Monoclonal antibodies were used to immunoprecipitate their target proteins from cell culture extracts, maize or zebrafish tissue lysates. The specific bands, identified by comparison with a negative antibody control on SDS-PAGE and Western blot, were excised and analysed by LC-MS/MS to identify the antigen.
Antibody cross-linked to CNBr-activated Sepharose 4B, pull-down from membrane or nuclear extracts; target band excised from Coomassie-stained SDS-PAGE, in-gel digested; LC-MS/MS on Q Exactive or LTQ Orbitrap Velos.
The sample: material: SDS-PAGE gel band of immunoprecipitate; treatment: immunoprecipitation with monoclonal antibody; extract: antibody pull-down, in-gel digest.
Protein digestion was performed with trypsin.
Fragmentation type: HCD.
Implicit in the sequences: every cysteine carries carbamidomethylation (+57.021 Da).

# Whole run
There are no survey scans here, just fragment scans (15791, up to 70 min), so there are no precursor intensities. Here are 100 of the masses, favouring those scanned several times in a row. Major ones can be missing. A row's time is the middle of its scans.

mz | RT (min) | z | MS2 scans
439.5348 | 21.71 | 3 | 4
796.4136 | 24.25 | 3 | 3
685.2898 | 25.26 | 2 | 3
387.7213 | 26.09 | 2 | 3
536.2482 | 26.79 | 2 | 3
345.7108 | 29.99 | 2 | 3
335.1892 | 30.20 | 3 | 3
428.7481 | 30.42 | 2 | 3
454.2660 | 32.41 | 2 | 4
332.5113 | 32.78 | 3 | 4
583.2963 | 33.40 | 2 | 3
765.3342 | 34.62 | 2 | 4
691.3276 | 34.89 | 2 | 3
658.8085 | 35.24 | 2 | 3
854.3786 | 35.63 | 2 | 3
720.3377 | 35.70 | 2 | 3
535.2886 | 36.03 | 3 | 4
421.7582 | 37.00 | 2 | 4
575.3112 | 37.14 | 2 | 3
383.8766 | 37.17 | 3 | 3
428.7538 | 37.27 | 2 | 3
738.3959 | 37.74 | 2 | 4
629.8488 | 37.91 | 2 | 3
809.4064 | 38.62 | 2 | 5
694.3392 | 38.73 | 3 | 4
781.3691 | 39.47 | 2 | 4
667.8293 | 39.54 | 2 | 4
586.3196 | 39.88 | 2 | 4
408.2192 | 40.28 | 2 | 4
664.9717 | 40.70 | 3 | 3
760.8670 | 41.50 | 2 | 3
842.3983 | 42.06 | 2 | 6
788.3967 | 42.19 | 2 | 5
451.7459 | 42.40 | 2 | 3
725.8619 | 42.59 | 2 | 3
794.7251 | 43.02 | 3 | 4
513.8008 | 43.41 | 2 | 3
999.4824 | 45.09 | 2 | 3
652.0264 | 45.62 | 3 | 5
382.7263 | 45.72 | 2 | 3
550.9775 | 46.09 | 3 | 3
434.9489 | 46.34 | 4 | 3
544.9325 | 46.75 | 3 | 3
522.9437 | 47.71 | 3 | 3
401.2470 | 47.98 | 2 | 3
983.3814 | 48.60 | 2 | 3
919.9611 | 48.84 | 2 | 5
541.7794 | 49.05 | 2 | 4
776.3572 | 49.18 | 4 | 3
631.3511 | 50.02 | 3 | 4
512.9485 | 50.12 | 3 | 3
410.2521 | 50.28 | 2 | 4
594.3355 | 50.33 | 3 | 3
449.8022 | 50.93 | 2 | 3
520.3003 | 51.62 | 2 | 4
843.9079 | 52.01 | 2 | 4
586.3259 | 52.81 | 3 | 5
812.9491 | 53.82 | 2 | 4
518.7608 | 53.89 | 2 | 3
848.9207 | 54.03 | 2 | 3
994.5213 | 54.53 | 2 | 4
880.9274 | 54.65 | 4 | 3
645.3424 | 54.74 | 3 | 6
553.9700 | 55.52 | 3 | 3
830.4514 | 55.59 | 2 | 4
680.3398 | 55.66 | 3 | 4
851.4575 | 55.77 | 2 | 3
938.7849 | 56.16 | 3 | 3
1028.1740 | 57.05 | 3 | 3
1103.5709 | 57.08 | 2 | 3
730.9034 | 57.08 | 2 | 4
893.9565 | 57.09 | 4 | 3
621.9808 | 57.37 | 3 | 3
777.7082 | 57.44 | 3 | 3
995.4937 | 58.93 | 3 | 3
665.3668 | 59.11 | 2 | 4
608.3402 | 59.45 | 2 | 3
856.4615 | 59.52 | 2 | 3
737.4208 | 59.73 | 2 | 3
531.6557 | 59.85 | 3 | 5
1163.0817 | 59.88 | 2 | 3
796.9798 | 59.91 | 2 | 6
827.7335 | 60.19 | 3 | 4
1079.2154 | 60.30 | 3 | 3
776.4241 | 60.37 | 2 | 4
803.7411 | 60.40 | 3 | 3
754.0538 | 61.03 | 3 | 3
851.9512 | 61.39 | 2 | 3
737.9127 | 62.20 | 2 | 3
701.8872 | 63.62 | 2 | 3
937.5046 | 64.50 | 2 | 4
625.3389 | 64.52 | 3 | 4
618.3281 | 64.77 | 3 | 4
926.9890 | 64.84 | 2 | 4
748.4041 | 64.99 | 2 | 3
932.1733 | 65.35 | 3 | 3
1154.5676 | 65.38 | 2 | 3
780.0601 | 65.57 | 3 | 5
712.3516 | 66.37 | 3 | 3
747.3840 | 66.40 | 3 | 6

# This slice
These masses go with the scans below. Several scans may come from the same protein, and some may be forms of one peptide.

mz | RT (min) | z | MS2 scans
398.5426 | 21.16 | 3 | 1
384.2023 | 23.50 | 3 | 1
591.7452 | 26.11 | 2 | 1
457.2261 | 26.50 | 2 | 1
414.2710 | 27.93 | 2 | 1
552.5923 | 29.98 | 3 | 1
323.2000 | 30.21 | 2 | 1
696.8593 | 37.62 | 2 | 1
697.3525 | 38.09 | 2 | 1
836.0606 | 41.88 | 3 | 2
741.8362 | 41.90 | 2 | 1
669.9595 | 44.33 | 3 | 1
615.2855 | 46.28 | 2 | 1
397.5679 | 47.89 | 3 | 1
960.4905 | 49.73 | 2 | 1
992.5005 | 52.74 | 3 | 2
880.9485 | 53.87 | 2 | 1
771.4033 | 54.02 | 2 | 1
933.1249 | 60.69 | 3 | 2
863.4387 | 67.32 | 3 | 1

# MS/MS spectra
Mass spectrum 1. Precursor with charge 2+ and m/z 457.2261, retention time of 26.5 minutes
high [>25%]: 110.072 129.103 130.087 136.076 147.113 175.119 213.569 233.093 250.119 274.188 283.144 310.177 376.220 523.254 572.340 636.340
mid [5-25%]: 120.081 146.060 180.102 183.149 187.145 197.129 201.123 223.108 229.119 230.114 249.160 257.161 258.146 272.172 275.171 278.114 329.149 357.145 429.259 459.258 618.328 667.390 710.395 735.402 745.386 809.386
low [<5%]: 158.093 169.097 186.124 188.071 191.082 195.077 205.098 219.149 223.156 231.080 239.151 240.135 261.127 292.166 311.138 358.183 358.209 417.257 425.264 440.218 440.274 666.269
Top hit: NYIM[Oxidation]TQK
Estimated probability: 99%
Alternatives: none found
Peak identities: a2+ at 250.12, Y immonium at 136.08, y1+ at 147.11, y1-H2O+ at 129.10, y5+ at 636.34, y1-NH3+ at 130.09, y4+ at 523.25, y5-CH4SO+ at 572.34, y3+ at 376.22, y4-CH4SO+ at 459.26, y2-NH3+ at 258.15, y5-H2O+ at 618.33, y2+ at 275.17, y2-H2O+ at 257.16, b2+ at 278.11, y6-CH4SO+ at 735.40, y3-H2O+ at 358.21

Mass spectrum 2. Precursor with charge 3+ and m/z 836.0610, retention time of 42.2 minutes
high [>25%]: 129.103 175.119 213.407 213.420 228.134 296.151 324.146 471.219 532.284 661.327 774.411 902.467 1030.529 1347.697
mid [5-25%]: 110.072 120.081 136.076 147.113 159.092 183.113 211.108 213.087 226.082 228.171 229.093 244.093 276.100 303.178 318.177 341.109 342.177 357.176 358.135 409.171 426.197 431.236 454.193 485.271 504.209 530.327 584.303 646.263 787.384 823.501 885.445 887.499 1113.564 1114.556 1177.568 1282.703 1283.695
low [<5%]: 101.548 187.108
Top hit: INNEIDQLM[Oxidation]NQM[Oxidation]QQIETQQR
Estimated probability: 99%
Alternatives: none found
Peak identities: y5+ at 661.33, y6+ at 774.41, y4+ at 532.28, b4+ at 471.22, y1+ at 175.12, b2+ at 228.13, y8+ at 1030.53, y7+ at 902.47, y2+ at 303.18, internal NEI at 357.18, internal NE at 244.09, y3+ at 431.24, internal NNE at 358.14, internal NN at 229.09, y7-NH3+ at 885.45, b5+ at 584.30, b4-NH3+ at 454.19, y9+ at 1177.57, y9-CH4SO+ at 1113.56, b2-NH3+ at 211.11, b3+ at 342.18, internal QM[Oxidation] at 276.10, internal NE-H2O at 226.08, internal DQLM[Oxidation] at 504.21

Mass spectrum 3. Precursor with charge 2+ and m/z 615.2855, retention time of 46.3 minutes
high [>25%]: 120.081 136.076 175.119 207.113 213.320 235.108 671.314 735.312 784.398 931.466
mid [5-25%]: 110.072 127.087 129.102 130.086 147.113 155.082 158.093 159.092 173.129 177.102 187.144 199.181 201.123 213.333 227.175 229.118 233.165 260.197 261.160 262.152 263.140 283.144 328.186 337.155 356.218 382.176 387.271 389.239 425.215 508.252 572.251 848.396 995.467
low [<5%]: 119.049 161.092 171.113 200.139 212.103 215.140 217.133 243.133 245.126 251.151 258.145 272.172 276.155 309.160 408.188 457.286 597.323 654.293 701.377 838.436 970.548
Top hit: AYFLYM[Oxidation]YSR
Estimated probability: 99%
Alternatives: none found
Peak identities: Y immonium at 136.08, a2+ at 207.11, F immonium at 120.08, b2+ at 235.11, y5-CH4SO+ at 671.31, y7-CH4SO+ at 931.47, y6-CH4SO+ at 784.40, y5+ at 735.31, y1+ at 175.12, internal FL-CO at 233.17, y6+ at 848.40, y7+ at 995.47, y4+ at 572.25, y3+ at 425.22, b3+ at 382.18, y4-CH4SO+ at 508.25, internal FL at 261.16, y1-NH3+ at 158.09, y2+ at 262.15, y2-NH3+ at 245.13, y3-NH3+ at 408.19

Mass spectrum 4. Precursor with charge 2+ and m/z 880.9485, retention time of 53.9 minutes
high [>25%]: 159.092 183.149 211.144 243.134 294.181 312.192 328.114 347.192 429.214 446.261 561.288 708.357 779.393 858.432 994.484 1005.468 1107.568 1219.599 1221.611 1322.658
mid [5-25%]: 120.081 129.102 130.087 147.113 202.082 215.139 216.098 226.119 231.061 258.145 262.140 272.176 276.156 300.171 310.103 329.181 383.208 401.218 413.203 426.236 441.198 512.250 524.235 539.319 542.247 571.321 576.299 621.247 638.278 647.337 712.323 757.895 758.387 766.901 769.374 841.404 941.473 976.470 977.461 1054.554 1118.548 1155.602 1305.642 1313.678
Top hit: LEWLTLM[Oxidation]PNASNLDK
Estimated probability: 99%
Alternatives: none found
Peak identities: y8+ at 858.43, W immonium at 159.09, b2+ at 243.13, b3+ at 429.21, y9+ at 1005.47, y11+ at 1219.60, a2+ at 215.14, y1+ at 147.11, y9-CH4SO+ at 941.47, y11-CH4SO+ at 1155.60, y10+ at 1118.55, y1-H2O+ at 129.10, y5+ at 576.30, y10-CH4SO+ at 1054.55, y1-NH3+ at 130.09, y8-NH3+ at 841.40, a3+ at 401.22, y2+ at 262.14, y6+ at 647.34
Looks chimeric with: DDPLTNLNTAFDVAEK, charge 2, m/z 881.93; its peaks: b2+ at 231.06, y2+ at 276.16, b3+ at 328.11, y3+ at 347.19, b4+ at 441.20, y4+ at 446.26, b5+ at 542.25, y5+ at 561.29, y6+ at 708.36, b7+ at 769.37, y7+ at 779.39, y9+ at 994.48, y10+ at 1107.57, y11+ at 1221.61, y12+ at 1322.66

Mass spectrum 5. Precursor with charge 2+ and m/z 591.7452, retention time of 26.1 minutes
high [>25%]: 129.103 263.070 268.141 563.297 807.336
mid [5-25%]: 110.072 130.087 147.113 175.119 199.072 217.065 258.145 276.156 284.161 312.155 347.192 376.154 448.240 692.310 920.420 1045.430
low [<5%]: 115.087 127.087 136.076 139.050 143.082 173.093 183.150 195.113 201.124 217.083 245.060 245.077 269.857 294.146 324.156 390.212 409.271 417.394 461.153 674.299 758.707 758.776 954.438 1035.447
Top hit: M[Oxidation]DLDEDTAEK
Estimated probability: 99%
Alternatives: none found
Peak identities: y7+ at 807.34, y1-H2O+ at 129.10, b2+ at 263.07, y1+ at 147.11, y4+ at 448.24, y8+ at 920.42, b2-CH4SO+ at 199.07, y2+ at 276.16, y2-H2O+ at 258.15, y3+ at 347.19, y1-NH3+ at 130.09, y6+ at 692.31, b3-CH4SO+ at 312.16, b3+ at 376.15, internal DEDT at 461.15, y9+ at 1035.45, b2-H2O+ at 245.06, y6-H2O+ at 674.30

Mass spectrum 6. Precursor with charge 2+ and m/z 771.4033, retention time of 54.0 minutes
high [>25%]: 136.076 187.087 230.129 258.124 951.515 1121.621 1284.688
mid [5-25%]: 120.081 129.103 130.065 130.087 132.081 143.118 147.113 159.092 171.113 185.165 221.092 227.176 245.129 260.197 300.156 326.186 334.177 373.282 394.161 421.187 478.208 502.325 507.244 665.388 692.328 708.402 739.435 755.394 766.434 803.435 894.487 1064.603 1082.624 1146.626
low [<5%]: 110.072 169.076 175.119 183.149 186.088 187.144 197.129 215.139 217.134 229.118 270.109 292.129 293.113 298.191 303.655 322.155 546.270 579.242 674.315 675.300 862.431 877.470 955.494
Top hit: AWYGLGQTYEILK
Estimated probability: 99%
Alternatives: none found
Peak identities: b2+ at 258.12, a2+ at 230.13, y8+ at 951.52, Y immonium at 136.08, y10+ at 1121.62, y11+ at 1284.69, internal GL at 171.11, y1+ at 147.11, y6+ at 766.43, internal GL-CO at 143.12, y2+ at 260.20, W immonium at 159.09, b4+ at 478.21, y3+ at 373.28, y1-H2O+ at 129.10, y5+ at 665.39, internal YG at 221.09, y4+ at 502.33, y9+ at 1064.60, y1-NH3+ at 130.09, y7+ at 894.49, internal TYE at 394.16, internal YGL at 334.18, internal IL at 227.18, b3+ at 421.19, internal TYEI at 507.24, internal GQ at 186.09, internal YE at 293.11, y7-NH3+ at 877.47

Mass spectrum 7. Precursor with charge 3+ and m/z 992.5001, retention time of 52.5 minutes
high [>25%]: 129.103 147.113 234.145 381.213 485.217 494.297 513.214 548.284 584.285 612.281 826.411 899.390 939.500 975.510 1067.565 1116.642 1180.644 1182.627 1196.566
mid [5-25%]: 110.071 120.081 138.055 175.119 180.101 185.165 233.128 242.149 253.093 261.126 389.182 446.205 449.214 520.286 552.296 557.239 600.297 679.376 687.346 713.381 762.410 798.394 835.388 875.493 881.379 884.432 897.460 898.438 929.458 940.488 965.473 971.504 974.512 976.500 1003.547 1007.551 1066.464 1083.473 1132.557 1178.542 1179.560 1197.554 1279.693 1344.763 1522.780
Top hit: LM[Oxidation]DHVGTEPSIKEDQVIQLM[Oxidation]NAIFSK
Estimated probability: 99%
Alternatives: none found
Peak identities: y3+ at 381.21, y1-H2O+ at 129.10, b8+ at 899.39, b5+ at 612.28, y10+ at 1180.64, y2+ at 234.15, b11+ at 1196.57, b4+ at 513.21, a5+ at 584.29, y4+ at 494.30, y9+ at 1067.57, y7+ at 826.41, y10-CH4SO+ at 1116.64, b5-CH4SO+ at 548.28, y8+ at 939.50, a4+ at 485.22, y21++ at 1182.63, y1+ at 147.11, b11-H2O+ at 1178.54, y6+ at 679.38, F immonium at 120.08, y7-CH4SO+ at 762.41, y11+ at 1279.69, b21-NH3++ at 1197.55, b4-CH4SO+ at 449.21, y8-CH4SO+ at 875.49, internal LM[Oxidation]NA at 446.21, b11-CH4SO+ at 1132.56, b10+ at 1083.47, internal DH at 253.09, a2+ at 233.13, internal IQ at 242.15, H immonium at 110.07, b8-H2O+ at 881.38, y13+ at 1522.78, b2+ at 261.13, b16++ at 898.44

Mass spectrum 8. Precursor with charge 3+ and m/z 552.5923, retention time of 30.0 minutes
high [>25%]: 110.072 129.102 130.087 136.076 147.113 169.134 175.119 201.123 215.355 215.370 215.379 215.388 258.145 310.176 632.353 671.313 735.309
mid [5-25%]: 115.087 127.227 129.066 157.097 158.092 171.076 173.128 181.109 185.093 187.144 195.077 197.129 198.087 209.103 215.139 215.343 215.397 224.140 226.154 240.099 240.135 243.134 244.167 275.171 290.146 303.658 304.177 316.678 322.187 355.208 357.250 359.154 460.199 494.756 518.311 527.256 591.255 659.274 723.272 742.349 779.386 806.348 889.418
Top hit: HALPVGGM[Oxidation]AAGSGDM[Oxidation]PR
Estimated probability: 99%
Alternatives: none found
Peak identities: b7+ at 632.35, y1+ at 175.12, y7-CH4SO+ at 671.31, y7+ at 735.31, H immonium at 110.07, y8-CH4SO+ at 742.35, b2+ at 209.10, y3-CH4SO+ at 355.21, b3+ at 322.19, y8+ at 806.35, y5+ at 591.26, b7++ at 316.68, a2+ at 181.11, b8+ at 779.39, y7-H2O++ at 359.15, y1-NH3+ at 158.09, b3-H2O+ at 304.18, b5+ at 518.31, y5-CH4SO+ at 527.26

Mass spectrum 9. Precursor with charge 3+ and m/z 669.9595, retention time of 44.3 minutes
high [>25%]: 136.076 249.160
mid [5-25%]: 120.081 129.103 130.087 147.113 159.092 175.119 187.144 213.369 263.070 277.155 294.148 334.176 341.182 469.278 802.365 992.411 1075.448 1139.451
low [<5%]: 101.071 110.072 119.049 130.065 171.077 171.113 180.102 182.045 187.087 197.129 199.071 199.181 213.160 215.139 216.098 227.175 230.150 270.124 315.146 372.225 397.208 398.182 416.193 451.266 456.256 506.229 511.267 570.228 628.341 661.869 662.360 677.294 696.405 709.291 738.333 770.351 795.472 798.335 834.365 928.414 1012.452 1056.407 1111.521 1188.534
Top hit: YLGAWTLM[Oxidation]GHEYM[Dioxidation]EMK
Estimated probability: 25%
Alternatives: YLGAWTLM[Oxidation]GHEYMEM[Dioxidation]K 10%
Peak identities (top candidate): Y immonium at 136.08, a2+ at 249.16, W immonium at 159.09, internal TL-CO at 187.14, y1-H2O+ at 129.10, b2+ at 277.16, b3+ at 334.18, y1+ at 147.11, y9-CH4SO+ at 1139.45, y1-NH3+ at 130.09, y8+ at 1056.41, internal GAWT at 416.19, internal GAW at 315.15, H immonium at 110.07, y11-CH4SO++ at 677.29, internal TL-H2O at 197.13, internal TL at 215.14, internal LG at 171.11, y4+ at 570.23, y11++ at 709.29

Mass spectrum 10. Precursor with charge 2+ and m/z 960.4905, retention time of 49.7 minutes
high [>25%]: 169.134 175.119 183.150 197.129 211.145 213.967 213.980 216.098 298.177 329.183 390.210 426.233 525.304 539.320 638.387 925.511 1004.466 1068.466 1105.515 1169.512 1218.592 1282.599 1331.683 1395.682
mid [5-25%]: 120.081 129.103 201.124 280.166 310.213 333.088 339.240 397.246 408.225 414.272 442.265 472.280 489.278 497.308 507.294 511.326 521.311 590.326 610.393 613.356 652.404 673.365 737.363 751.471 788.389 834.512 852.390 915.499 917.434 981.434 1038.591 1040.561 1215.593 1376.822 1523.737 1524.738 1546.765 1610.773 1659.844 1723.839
Top hit: VPLSQLLTSEDM[Oxidation]TVSQR
Estimated probability: 99%
Alternatives: none found
Peak identities: y10+ at 1169.51, y10-CH4SO+ at 1105.52, y11+ at 1282.60, b2+ at 197.13, y11-CH4SO+ at 1218.59, y9+ at 1068.47, y3+ at 390.21, internal PLSQL at 539.32, internal PLSQ at 426.23, y9-CH4SO+ at 1004.47, a2+ at 169.13, internal PLS at 298.18, b6+ at 638.39, y12+ at 1395.68, y1+ at 175.12, internal LSQ at 329.18, y12-CH4SO+ at 1331.68, internal PL-CO at 183.15, internal PL at 211.15, b5+ at 525.30, internal SQ at 216.10, y6+ at 737.36, b4+ at 397.25, y14-CH4SO+ at 1546.77, internal PLSQLL at 652.40, a6+ at 610.39, b3+ at 310.21, y8-CH4SO+ at 917.43, y14+ at 1610.77, y6-CH4SO+ at 673.37, internal PLS-H2O at 280.17, y8+ at 981.43, b5-H2O+ at 507.29, y7-CH4SO+ at 788.39, y7+ at 852.39, y5+ at 590.33, y13+ M+1 at 1524.74, b7+ at 751.47, y4+ at 489.28, a5+ at 497.31, y13+ at 1523.74, b8-H2O+ at 834.51, internal LS at 201.12, internal LSQL at 442.27

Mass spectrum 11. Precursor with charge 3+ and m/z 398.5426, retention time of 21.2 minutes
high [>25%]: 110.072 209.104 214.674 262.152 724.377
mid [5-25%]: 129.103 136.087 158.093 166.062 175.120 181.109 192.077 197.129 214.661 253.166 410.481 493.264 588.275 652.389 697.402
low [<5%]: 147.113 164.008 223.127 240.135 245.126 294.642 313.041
Top hit: AHQLRPNDSR
Estimated probability: 90%
Alternatives: none found
Peak identities: y2+ at 262.15, H immonium at 110.07, b2+ at 209.10, a2+ at 181.11, y5+ at 588.28, y1+ at 175.12, y8++ at 493.26, y1-NH3+ at 158.09, y5++ at 294.64, y2-NH3+ at 245.13

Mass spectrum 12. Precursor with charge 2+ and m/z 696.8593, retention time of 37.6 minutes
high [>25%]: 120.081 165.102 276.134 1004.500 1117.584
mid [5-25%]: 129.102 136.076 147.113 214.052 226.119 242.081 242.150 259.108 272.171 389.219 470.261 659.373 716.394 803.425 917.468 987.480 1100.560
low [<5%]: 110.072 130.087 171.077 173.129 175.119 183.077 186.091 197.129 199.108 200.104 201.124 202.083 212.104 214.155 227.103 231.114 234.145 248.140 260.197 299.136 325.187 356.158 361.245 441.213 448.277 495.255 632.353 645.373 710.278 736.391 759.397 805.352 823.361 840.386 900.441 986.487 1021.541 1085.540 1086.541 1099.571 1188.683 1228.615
Top hit: FQLSNSGPNSTIK
Estimated probability: 99%
Alternatives: none found
Peak identities: F immonium at 120.08, b2+ at 276.13, y11+ at 1117.58, y10+ at 1004.50, b2-NH3+ at 259.11, y7+ at 716.39, y8+ at 803.43, y9+ at 917.47, y6+ at 659.37, y1+ at 147.11, y11-NH3+ at 1100.56, b3+ at 389.22, y1-H2O+ at 129.10, y10-NH3+ at 987.48, internal QL at 242.15, y1-NH3+ at 130.09, a2+ at 248.14, y3+ at 361.25, y4+ at 448.28, y11-H2O+ at 1099.57, y10-H2O+ at 986.49, internal LS at 201.12, internal LS-CO at 173.13, internal PN at 212.10, internal SN at 202.08, y9-NH3+ at 900.44, y2+ at 260.20, internal QL-CO at 214.16, internal NSGP at 356.16, internal PNS at 299.14

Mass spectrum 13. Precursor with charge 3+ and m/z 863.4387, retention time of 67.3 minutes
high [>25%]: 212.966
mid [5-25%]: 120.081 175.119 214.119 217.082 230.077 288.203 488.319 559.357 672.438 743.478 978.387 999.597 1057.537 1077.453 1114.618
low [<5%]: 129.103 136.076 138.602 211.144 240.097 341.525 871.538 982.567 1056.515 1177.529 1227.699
Top hit: YPDM[Oxidation]PTAADVVNALDQQALASILR
Estimated probability: 99%
Alternatives: none found
Peak identities: y10+ at 1114.62, y5+ at 559.36, b10+ at 1077.45, y1+ at 175.12, y7+ at 743.48, y4+ at 488.32, b9+ at 978.39, y6+ at 672.44, y2+ at 288.20, y9+ at 999.60, internal VN at 214.12, Y immonium at 136.08, y9-NH3+ at 982.57, y11+ at 1227.70, y8+ at 871.54

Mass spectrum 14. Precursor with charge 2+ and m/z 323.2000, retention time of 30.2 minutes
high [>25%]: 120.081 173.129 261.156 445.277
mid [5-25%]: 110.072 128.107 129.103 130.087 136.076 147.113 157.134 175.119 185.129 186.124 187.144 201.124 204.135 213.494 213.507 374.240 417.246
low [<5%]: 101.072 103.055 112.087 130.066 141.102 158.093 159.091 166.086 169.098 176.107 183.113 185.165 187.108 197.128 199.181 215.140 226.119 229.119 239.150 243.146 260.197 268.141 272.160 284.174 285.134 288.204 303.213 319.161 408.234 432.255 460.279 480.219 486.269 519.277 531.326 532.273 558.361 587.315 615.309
Top hit: SLALGGK
Estimated probability: 99%
Alternatives: none found
Peak identities: a2+ at 173.13, y5+ at 445.28, y3+ at 261.16, y1-H2O+ at 129.10, b2+ at 201.12, y1+ at 147.11, y2+ at 204.14, y4+ at 374.24, y1-NH3+ at 130.09, internal LA-CO at 157.13, y2-H2O+ at 186.12, internal LA at 185.13, y6+ at 558.36, b2-H2O+ at 183.11, y2-NH3+ at 187.11, b3+ at 272.16, y3-H2O+ at 243.15

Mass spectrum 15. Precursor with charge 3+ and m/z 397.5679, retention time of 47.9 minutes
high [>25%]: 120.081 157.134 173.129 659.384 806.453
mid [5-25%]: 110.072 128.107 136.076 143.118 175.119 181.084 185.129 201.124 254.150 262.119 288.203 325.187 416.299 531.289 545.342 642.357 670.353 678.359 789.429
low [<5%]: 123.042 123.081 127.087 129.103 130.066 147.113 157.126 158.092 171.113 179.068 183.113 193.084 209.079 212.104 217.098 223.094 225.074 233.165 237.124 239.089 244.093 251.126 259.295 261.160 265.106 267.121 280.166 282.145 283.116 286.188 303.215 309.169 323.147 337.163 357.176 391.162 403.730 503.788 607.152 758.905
Top hit: ALSIFNELRK
Estimated probability: 99%
Alternatives: none found
Peak identities: internal LS-CO at 173.13, y6+ at 806.45, a2+ at 157.13, F immonium at 120.08, y5+ at 659.38, b3-H2O+ at 254.15, internal LS at 201.12, b2+ at 185.13, y3+ at 416.30, y4+ at 545.34, y5-NH3+ at 642.36, y6-NH3+ at 789.43, internal FN at 262.12, y6++ at 403.73, y1-H2O+ at 129.10, internal IF-CO at 233.17, internal FNE at 391.16, y1+ at 147.11, y2+ at 303.22, internal LS-H2O at 183.11, internal NE at 244.09, y2-NH3+ at 286.19, y8++ at 503.79, internal NEL at 357.18, internal IF at 261.16

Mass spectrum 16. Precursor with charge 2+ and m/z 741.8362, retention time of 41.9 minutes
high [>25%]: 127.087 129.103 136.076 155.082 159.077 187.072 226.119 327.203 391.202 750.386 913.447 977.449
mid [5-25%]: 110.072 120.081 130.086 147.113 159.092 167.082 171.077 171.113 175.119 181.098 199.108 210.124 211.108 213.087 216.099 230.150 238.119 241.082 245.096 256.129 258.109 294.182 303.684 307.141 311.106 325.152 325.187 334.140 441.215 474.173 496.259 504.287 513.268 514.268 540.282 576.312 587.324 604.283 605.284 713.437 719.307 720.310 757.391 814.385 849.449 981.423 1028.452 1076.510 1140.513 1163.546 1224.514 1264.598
Top hit: GPTSYYYM[Oxidation]LPM[Oxidation]K
Estimated probability: 99%
Alternatives: none found
Peak identities: y3+ at 391.20, a2+ at 127.09, b2+ at 155.08, y3-CH4SO+ at 327.20, Y immonium at 136.08, y7-CH4SO+ at 913.45, y1-H2O+ at 129.10, y6-CH4SO+ at 750.39, y7+ at 977.45, b3-H2O+ at 238.12, b3+ at 256.13, y1+ at 147.11, y9-CH4SO+ at 1163.55, y6+ at 814.39, y4+ at 504.29, y8-CH4SO+ at 1076.51, b4-H2O+ at 325.15, y8+ at 1140.51, y1-NH3+ at 130.09, internal YYM[Oxidation] at 474.17, y5-CH4SO+ at 587.32, y10-CH4SO+ at 1264.60, y2-CH4SO+ at 230.15

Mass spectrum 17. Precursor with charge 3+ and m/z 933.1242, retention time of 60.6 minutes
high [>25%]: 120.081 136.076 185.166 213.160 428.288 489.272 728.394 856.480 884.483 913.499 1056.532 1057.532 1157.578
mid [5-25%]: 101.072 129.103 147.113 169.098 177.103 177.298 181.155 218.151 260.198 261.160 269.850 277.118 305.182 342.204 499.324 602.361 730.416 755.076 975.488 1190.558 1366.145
Top hit: unassigned
Several fragments fit a peptide of similar m/z: IVEFLQSFDEITAM[Oxidation]TGDGVNDAPALK, charge 3, m/z 933.13; its peaks: y1+ at 147.11, b2+ at 213.16, y2+ at 260.20, b3+ at 342.20, y4+ at 428.29, b4+ at 489.27, y5+ at 499.32, y7+ at 728.39, b6+ at 730.42, y9+ at 884.48, y11+ at 1056.53, y12+ at 1157.58

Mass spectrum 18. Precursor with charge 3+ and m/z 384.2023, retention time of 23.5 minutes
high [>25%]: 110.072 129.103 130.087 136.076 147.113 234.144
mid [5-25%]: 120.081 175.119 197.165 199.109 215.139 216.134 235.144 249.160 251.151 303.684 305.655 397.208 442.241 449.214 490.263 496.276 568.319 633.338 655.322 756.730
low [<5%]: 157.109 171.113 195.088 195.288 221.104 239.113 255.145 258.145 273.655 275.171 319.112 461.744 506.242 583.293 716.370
Top hit: KLEM[Oxidation]HVYSK
Estimated probability: 99%
Alternatives: none found
Peak identities: Y immonium at 136.08, y1-H2O+ at 129.10, H immonium at 110.07, y1+ at 147.11, y1-NH3+ at 130.09, y2+ at 234.14, y3+ at 397.21, y4+ at 496.28, y2-H2O+ at 216.13, y5+ at 633.34, b5+ at 655.32, y3++ at 199.11, y6-CH4SO+ at 716.37

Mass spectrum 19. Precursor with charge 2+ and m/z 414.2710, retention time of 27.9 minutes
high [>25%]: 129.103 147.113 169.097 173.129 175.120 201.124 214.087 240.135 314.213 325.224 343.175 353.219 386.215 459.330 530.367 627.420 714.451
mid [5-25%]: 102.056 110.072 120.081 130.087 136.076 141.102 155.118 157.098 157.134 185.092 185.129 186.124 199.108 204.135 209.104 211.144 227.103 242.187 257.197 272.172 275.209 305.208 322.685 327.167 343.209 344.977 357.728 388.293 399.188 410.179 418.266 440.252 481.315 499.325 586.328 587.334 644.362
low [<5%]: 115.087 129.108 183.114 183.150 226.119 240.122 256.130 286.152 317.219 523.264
Top hit: ISPAALKK
Estimated probability: 80%
Alternatives: ISPAAIKK 20%
Peak identities (top candidate): y6+ at 627.42, y1-H2O+ at 129.10, a2+ at 173.13, internal PAA at 240.14, y6++ at 314.21, y5+ at 530.37, b2+ at 201.12, y1+ at 147.11, y7+ at 714.45, internal PAAL at 353.22, y4+ at 459.33, internal PA at 169.10, y2+ at 275.21, y1-NH3+ at 130.09, internal PA-CO at 141.10, internal PAALK at 481.32, internal LK at 242.19, internal AL-CO at 157.13, y3+ at 388.29, b5+ at 440.25, internal AL at 185.13, internal SPAA at 327.17, y2-H2O+ at 257.20, internal SP-CO at 157.10, internal SP at 185.09, y7++ at 357.73, internal SPA at 256.13, b2-H2O+ at 183.11

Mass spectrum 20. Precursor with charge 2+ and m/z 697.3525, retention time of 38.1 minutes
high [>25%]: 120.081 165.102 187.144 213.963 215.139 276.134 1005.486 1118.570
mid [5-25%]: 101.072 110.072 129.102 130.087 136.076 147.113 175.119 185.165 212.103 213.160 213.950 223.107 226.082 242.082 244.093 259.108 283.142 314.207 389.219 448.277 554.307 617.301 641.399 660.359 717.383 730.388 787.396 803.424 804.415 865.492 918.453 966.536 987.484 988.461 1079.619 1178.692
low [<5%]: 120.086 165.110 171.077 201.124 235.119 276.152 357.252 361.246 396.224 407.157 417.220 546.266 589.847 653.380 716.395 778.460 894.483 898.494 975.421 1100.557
Relative to scan 12, the neutral mass is about 0.99 Da heavier. Shared peaks include that scan's b2+, b3+, y1+, y3+ and y4+. Shifted by that mass: scan 12's y6+ to 660.36, y7+ to 717.38, y8+ to 804.42, y9+ to 918.45, y10+ to 1005.49.
Top hit: FQLSNSGPN[Deamidated]STIK
Estimated probability: 95%
Alternatives: none found
Peak identities: F immonium at 120.08, b2+ at 276.13, y11+ at 1118.57, internal TI-CO at 187.14, y10+ at 1005.49, internal TI at 215.14, b2-NH3+ at 259.11, y4+ at 448.28, y9+ at 918.45, y1+ at 147.11, y1-H2O+ at 129.10, y1-NH3+ at 130.09, y10-H2O+ at 987.48, y8+ at 804.42, y7+ at 717.38, b3+ at 389.22, y6+ at 660.36, y10-NH3+ at 988.46, Q immonium at 101.07, internal LS at 201.12, y3+ at 361.25, y11-H2O+ at 1100.56

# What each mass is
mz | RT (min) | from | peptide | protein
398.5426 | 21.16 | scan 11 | AHQLRPNDSR | CDC23
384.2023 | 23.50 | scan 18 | KLEM[Oxidation]HVYSK | CPSF3
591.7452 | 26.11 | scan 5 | M[Oxidation]DLDEDTAEK | HSD17B7
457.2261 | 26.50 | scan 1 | NYIM[Oxidation]TQK | HSD17B7
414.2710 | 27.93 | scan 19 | ISPAALKK (I or L uncertain) | PYCR2
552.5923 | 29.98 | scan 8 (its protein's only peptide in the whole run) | HALPVGGM[Oxidation]AAGSGDM[Oxidation]PR | TCP11L1 (rests on one peptide)
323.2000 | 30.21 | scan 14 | SLALGGK | PYCR2
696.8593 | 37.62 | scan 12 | FQLSNSGPNSTIK | ESYT2
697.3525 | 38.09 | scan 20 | FQLSNSGPN[Deamidated]STIK | ESYT2
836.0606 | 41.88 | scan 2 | INNEIDQLM[Oxidation]NQM[Oxidation]QQIETQQR | SMC3
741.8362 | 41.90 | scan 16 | GPTSYYYM[Oxidation]LPM[Oxidation]K | MRPL4
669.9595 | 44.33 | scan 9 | YLGAWTLM[Oxidation]GHEYM[Dioxidation]EMK (only a guess) | CDC23, if the peptide is right
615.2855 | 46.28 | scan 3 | AYFLYM[Oxidation]YSR | CDC23
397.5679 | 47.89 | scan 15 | ALSIFNELRK | CDC23
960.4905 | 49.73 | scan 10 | VPLSQLLTSEDM[Oxidation]TVSQR | ESYT2
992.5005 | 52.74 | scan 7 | LM[Oxidation]DHVGTEPSIKEDQVIQLM[Oxidation]NAIFSK | RPN2
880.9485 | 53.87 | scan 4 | LEWLTLM[Oxidation]PNASNLDK | ESYT2
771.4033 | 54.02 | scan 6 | AWYGLGQTYEILK | CDC23
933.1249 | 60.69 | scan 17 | unknown | -
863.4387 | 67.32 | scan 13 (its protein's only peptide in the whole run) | YPDM[Oxidation]PTAADVVNALDQQALASILR | METTL15 (rests on one peptide)

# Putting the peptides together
- Scans 1 and 5: 2 peptides of 3-keto-steroid reductase/17-beta-hydroxysteroid dehydrogenase 7 (HSD17B7, P56937, Homo sapiens). These scans cover residues 295-311 of its 341 residues.
- Scans 3, 6, 11 and 15: 4 peptides of Cell division cycle protein 23 homolog (CDC23, Q9UJX2, Homo sapiens). These scans cover residues 114-122, 282-291, 401-413 and 425-434 of its 597 residues. Scan 9 may belong here too.
- Scans 4, 10, 12 and 20: 3 peptides of Extended synaptotagmin-2 (ESYT2, A0FGR8, Homo sapiens). These scans cover residues 503-517 and 618-647 of its 921 residues.
- Scans 14 and 19: 2 peptides of Pyrroline-5-carboxylate reductase 2 (PYCR2, Q96C36, Homo sapiens). These scans cover residues 277-284 and 312-318 of its 320 residues.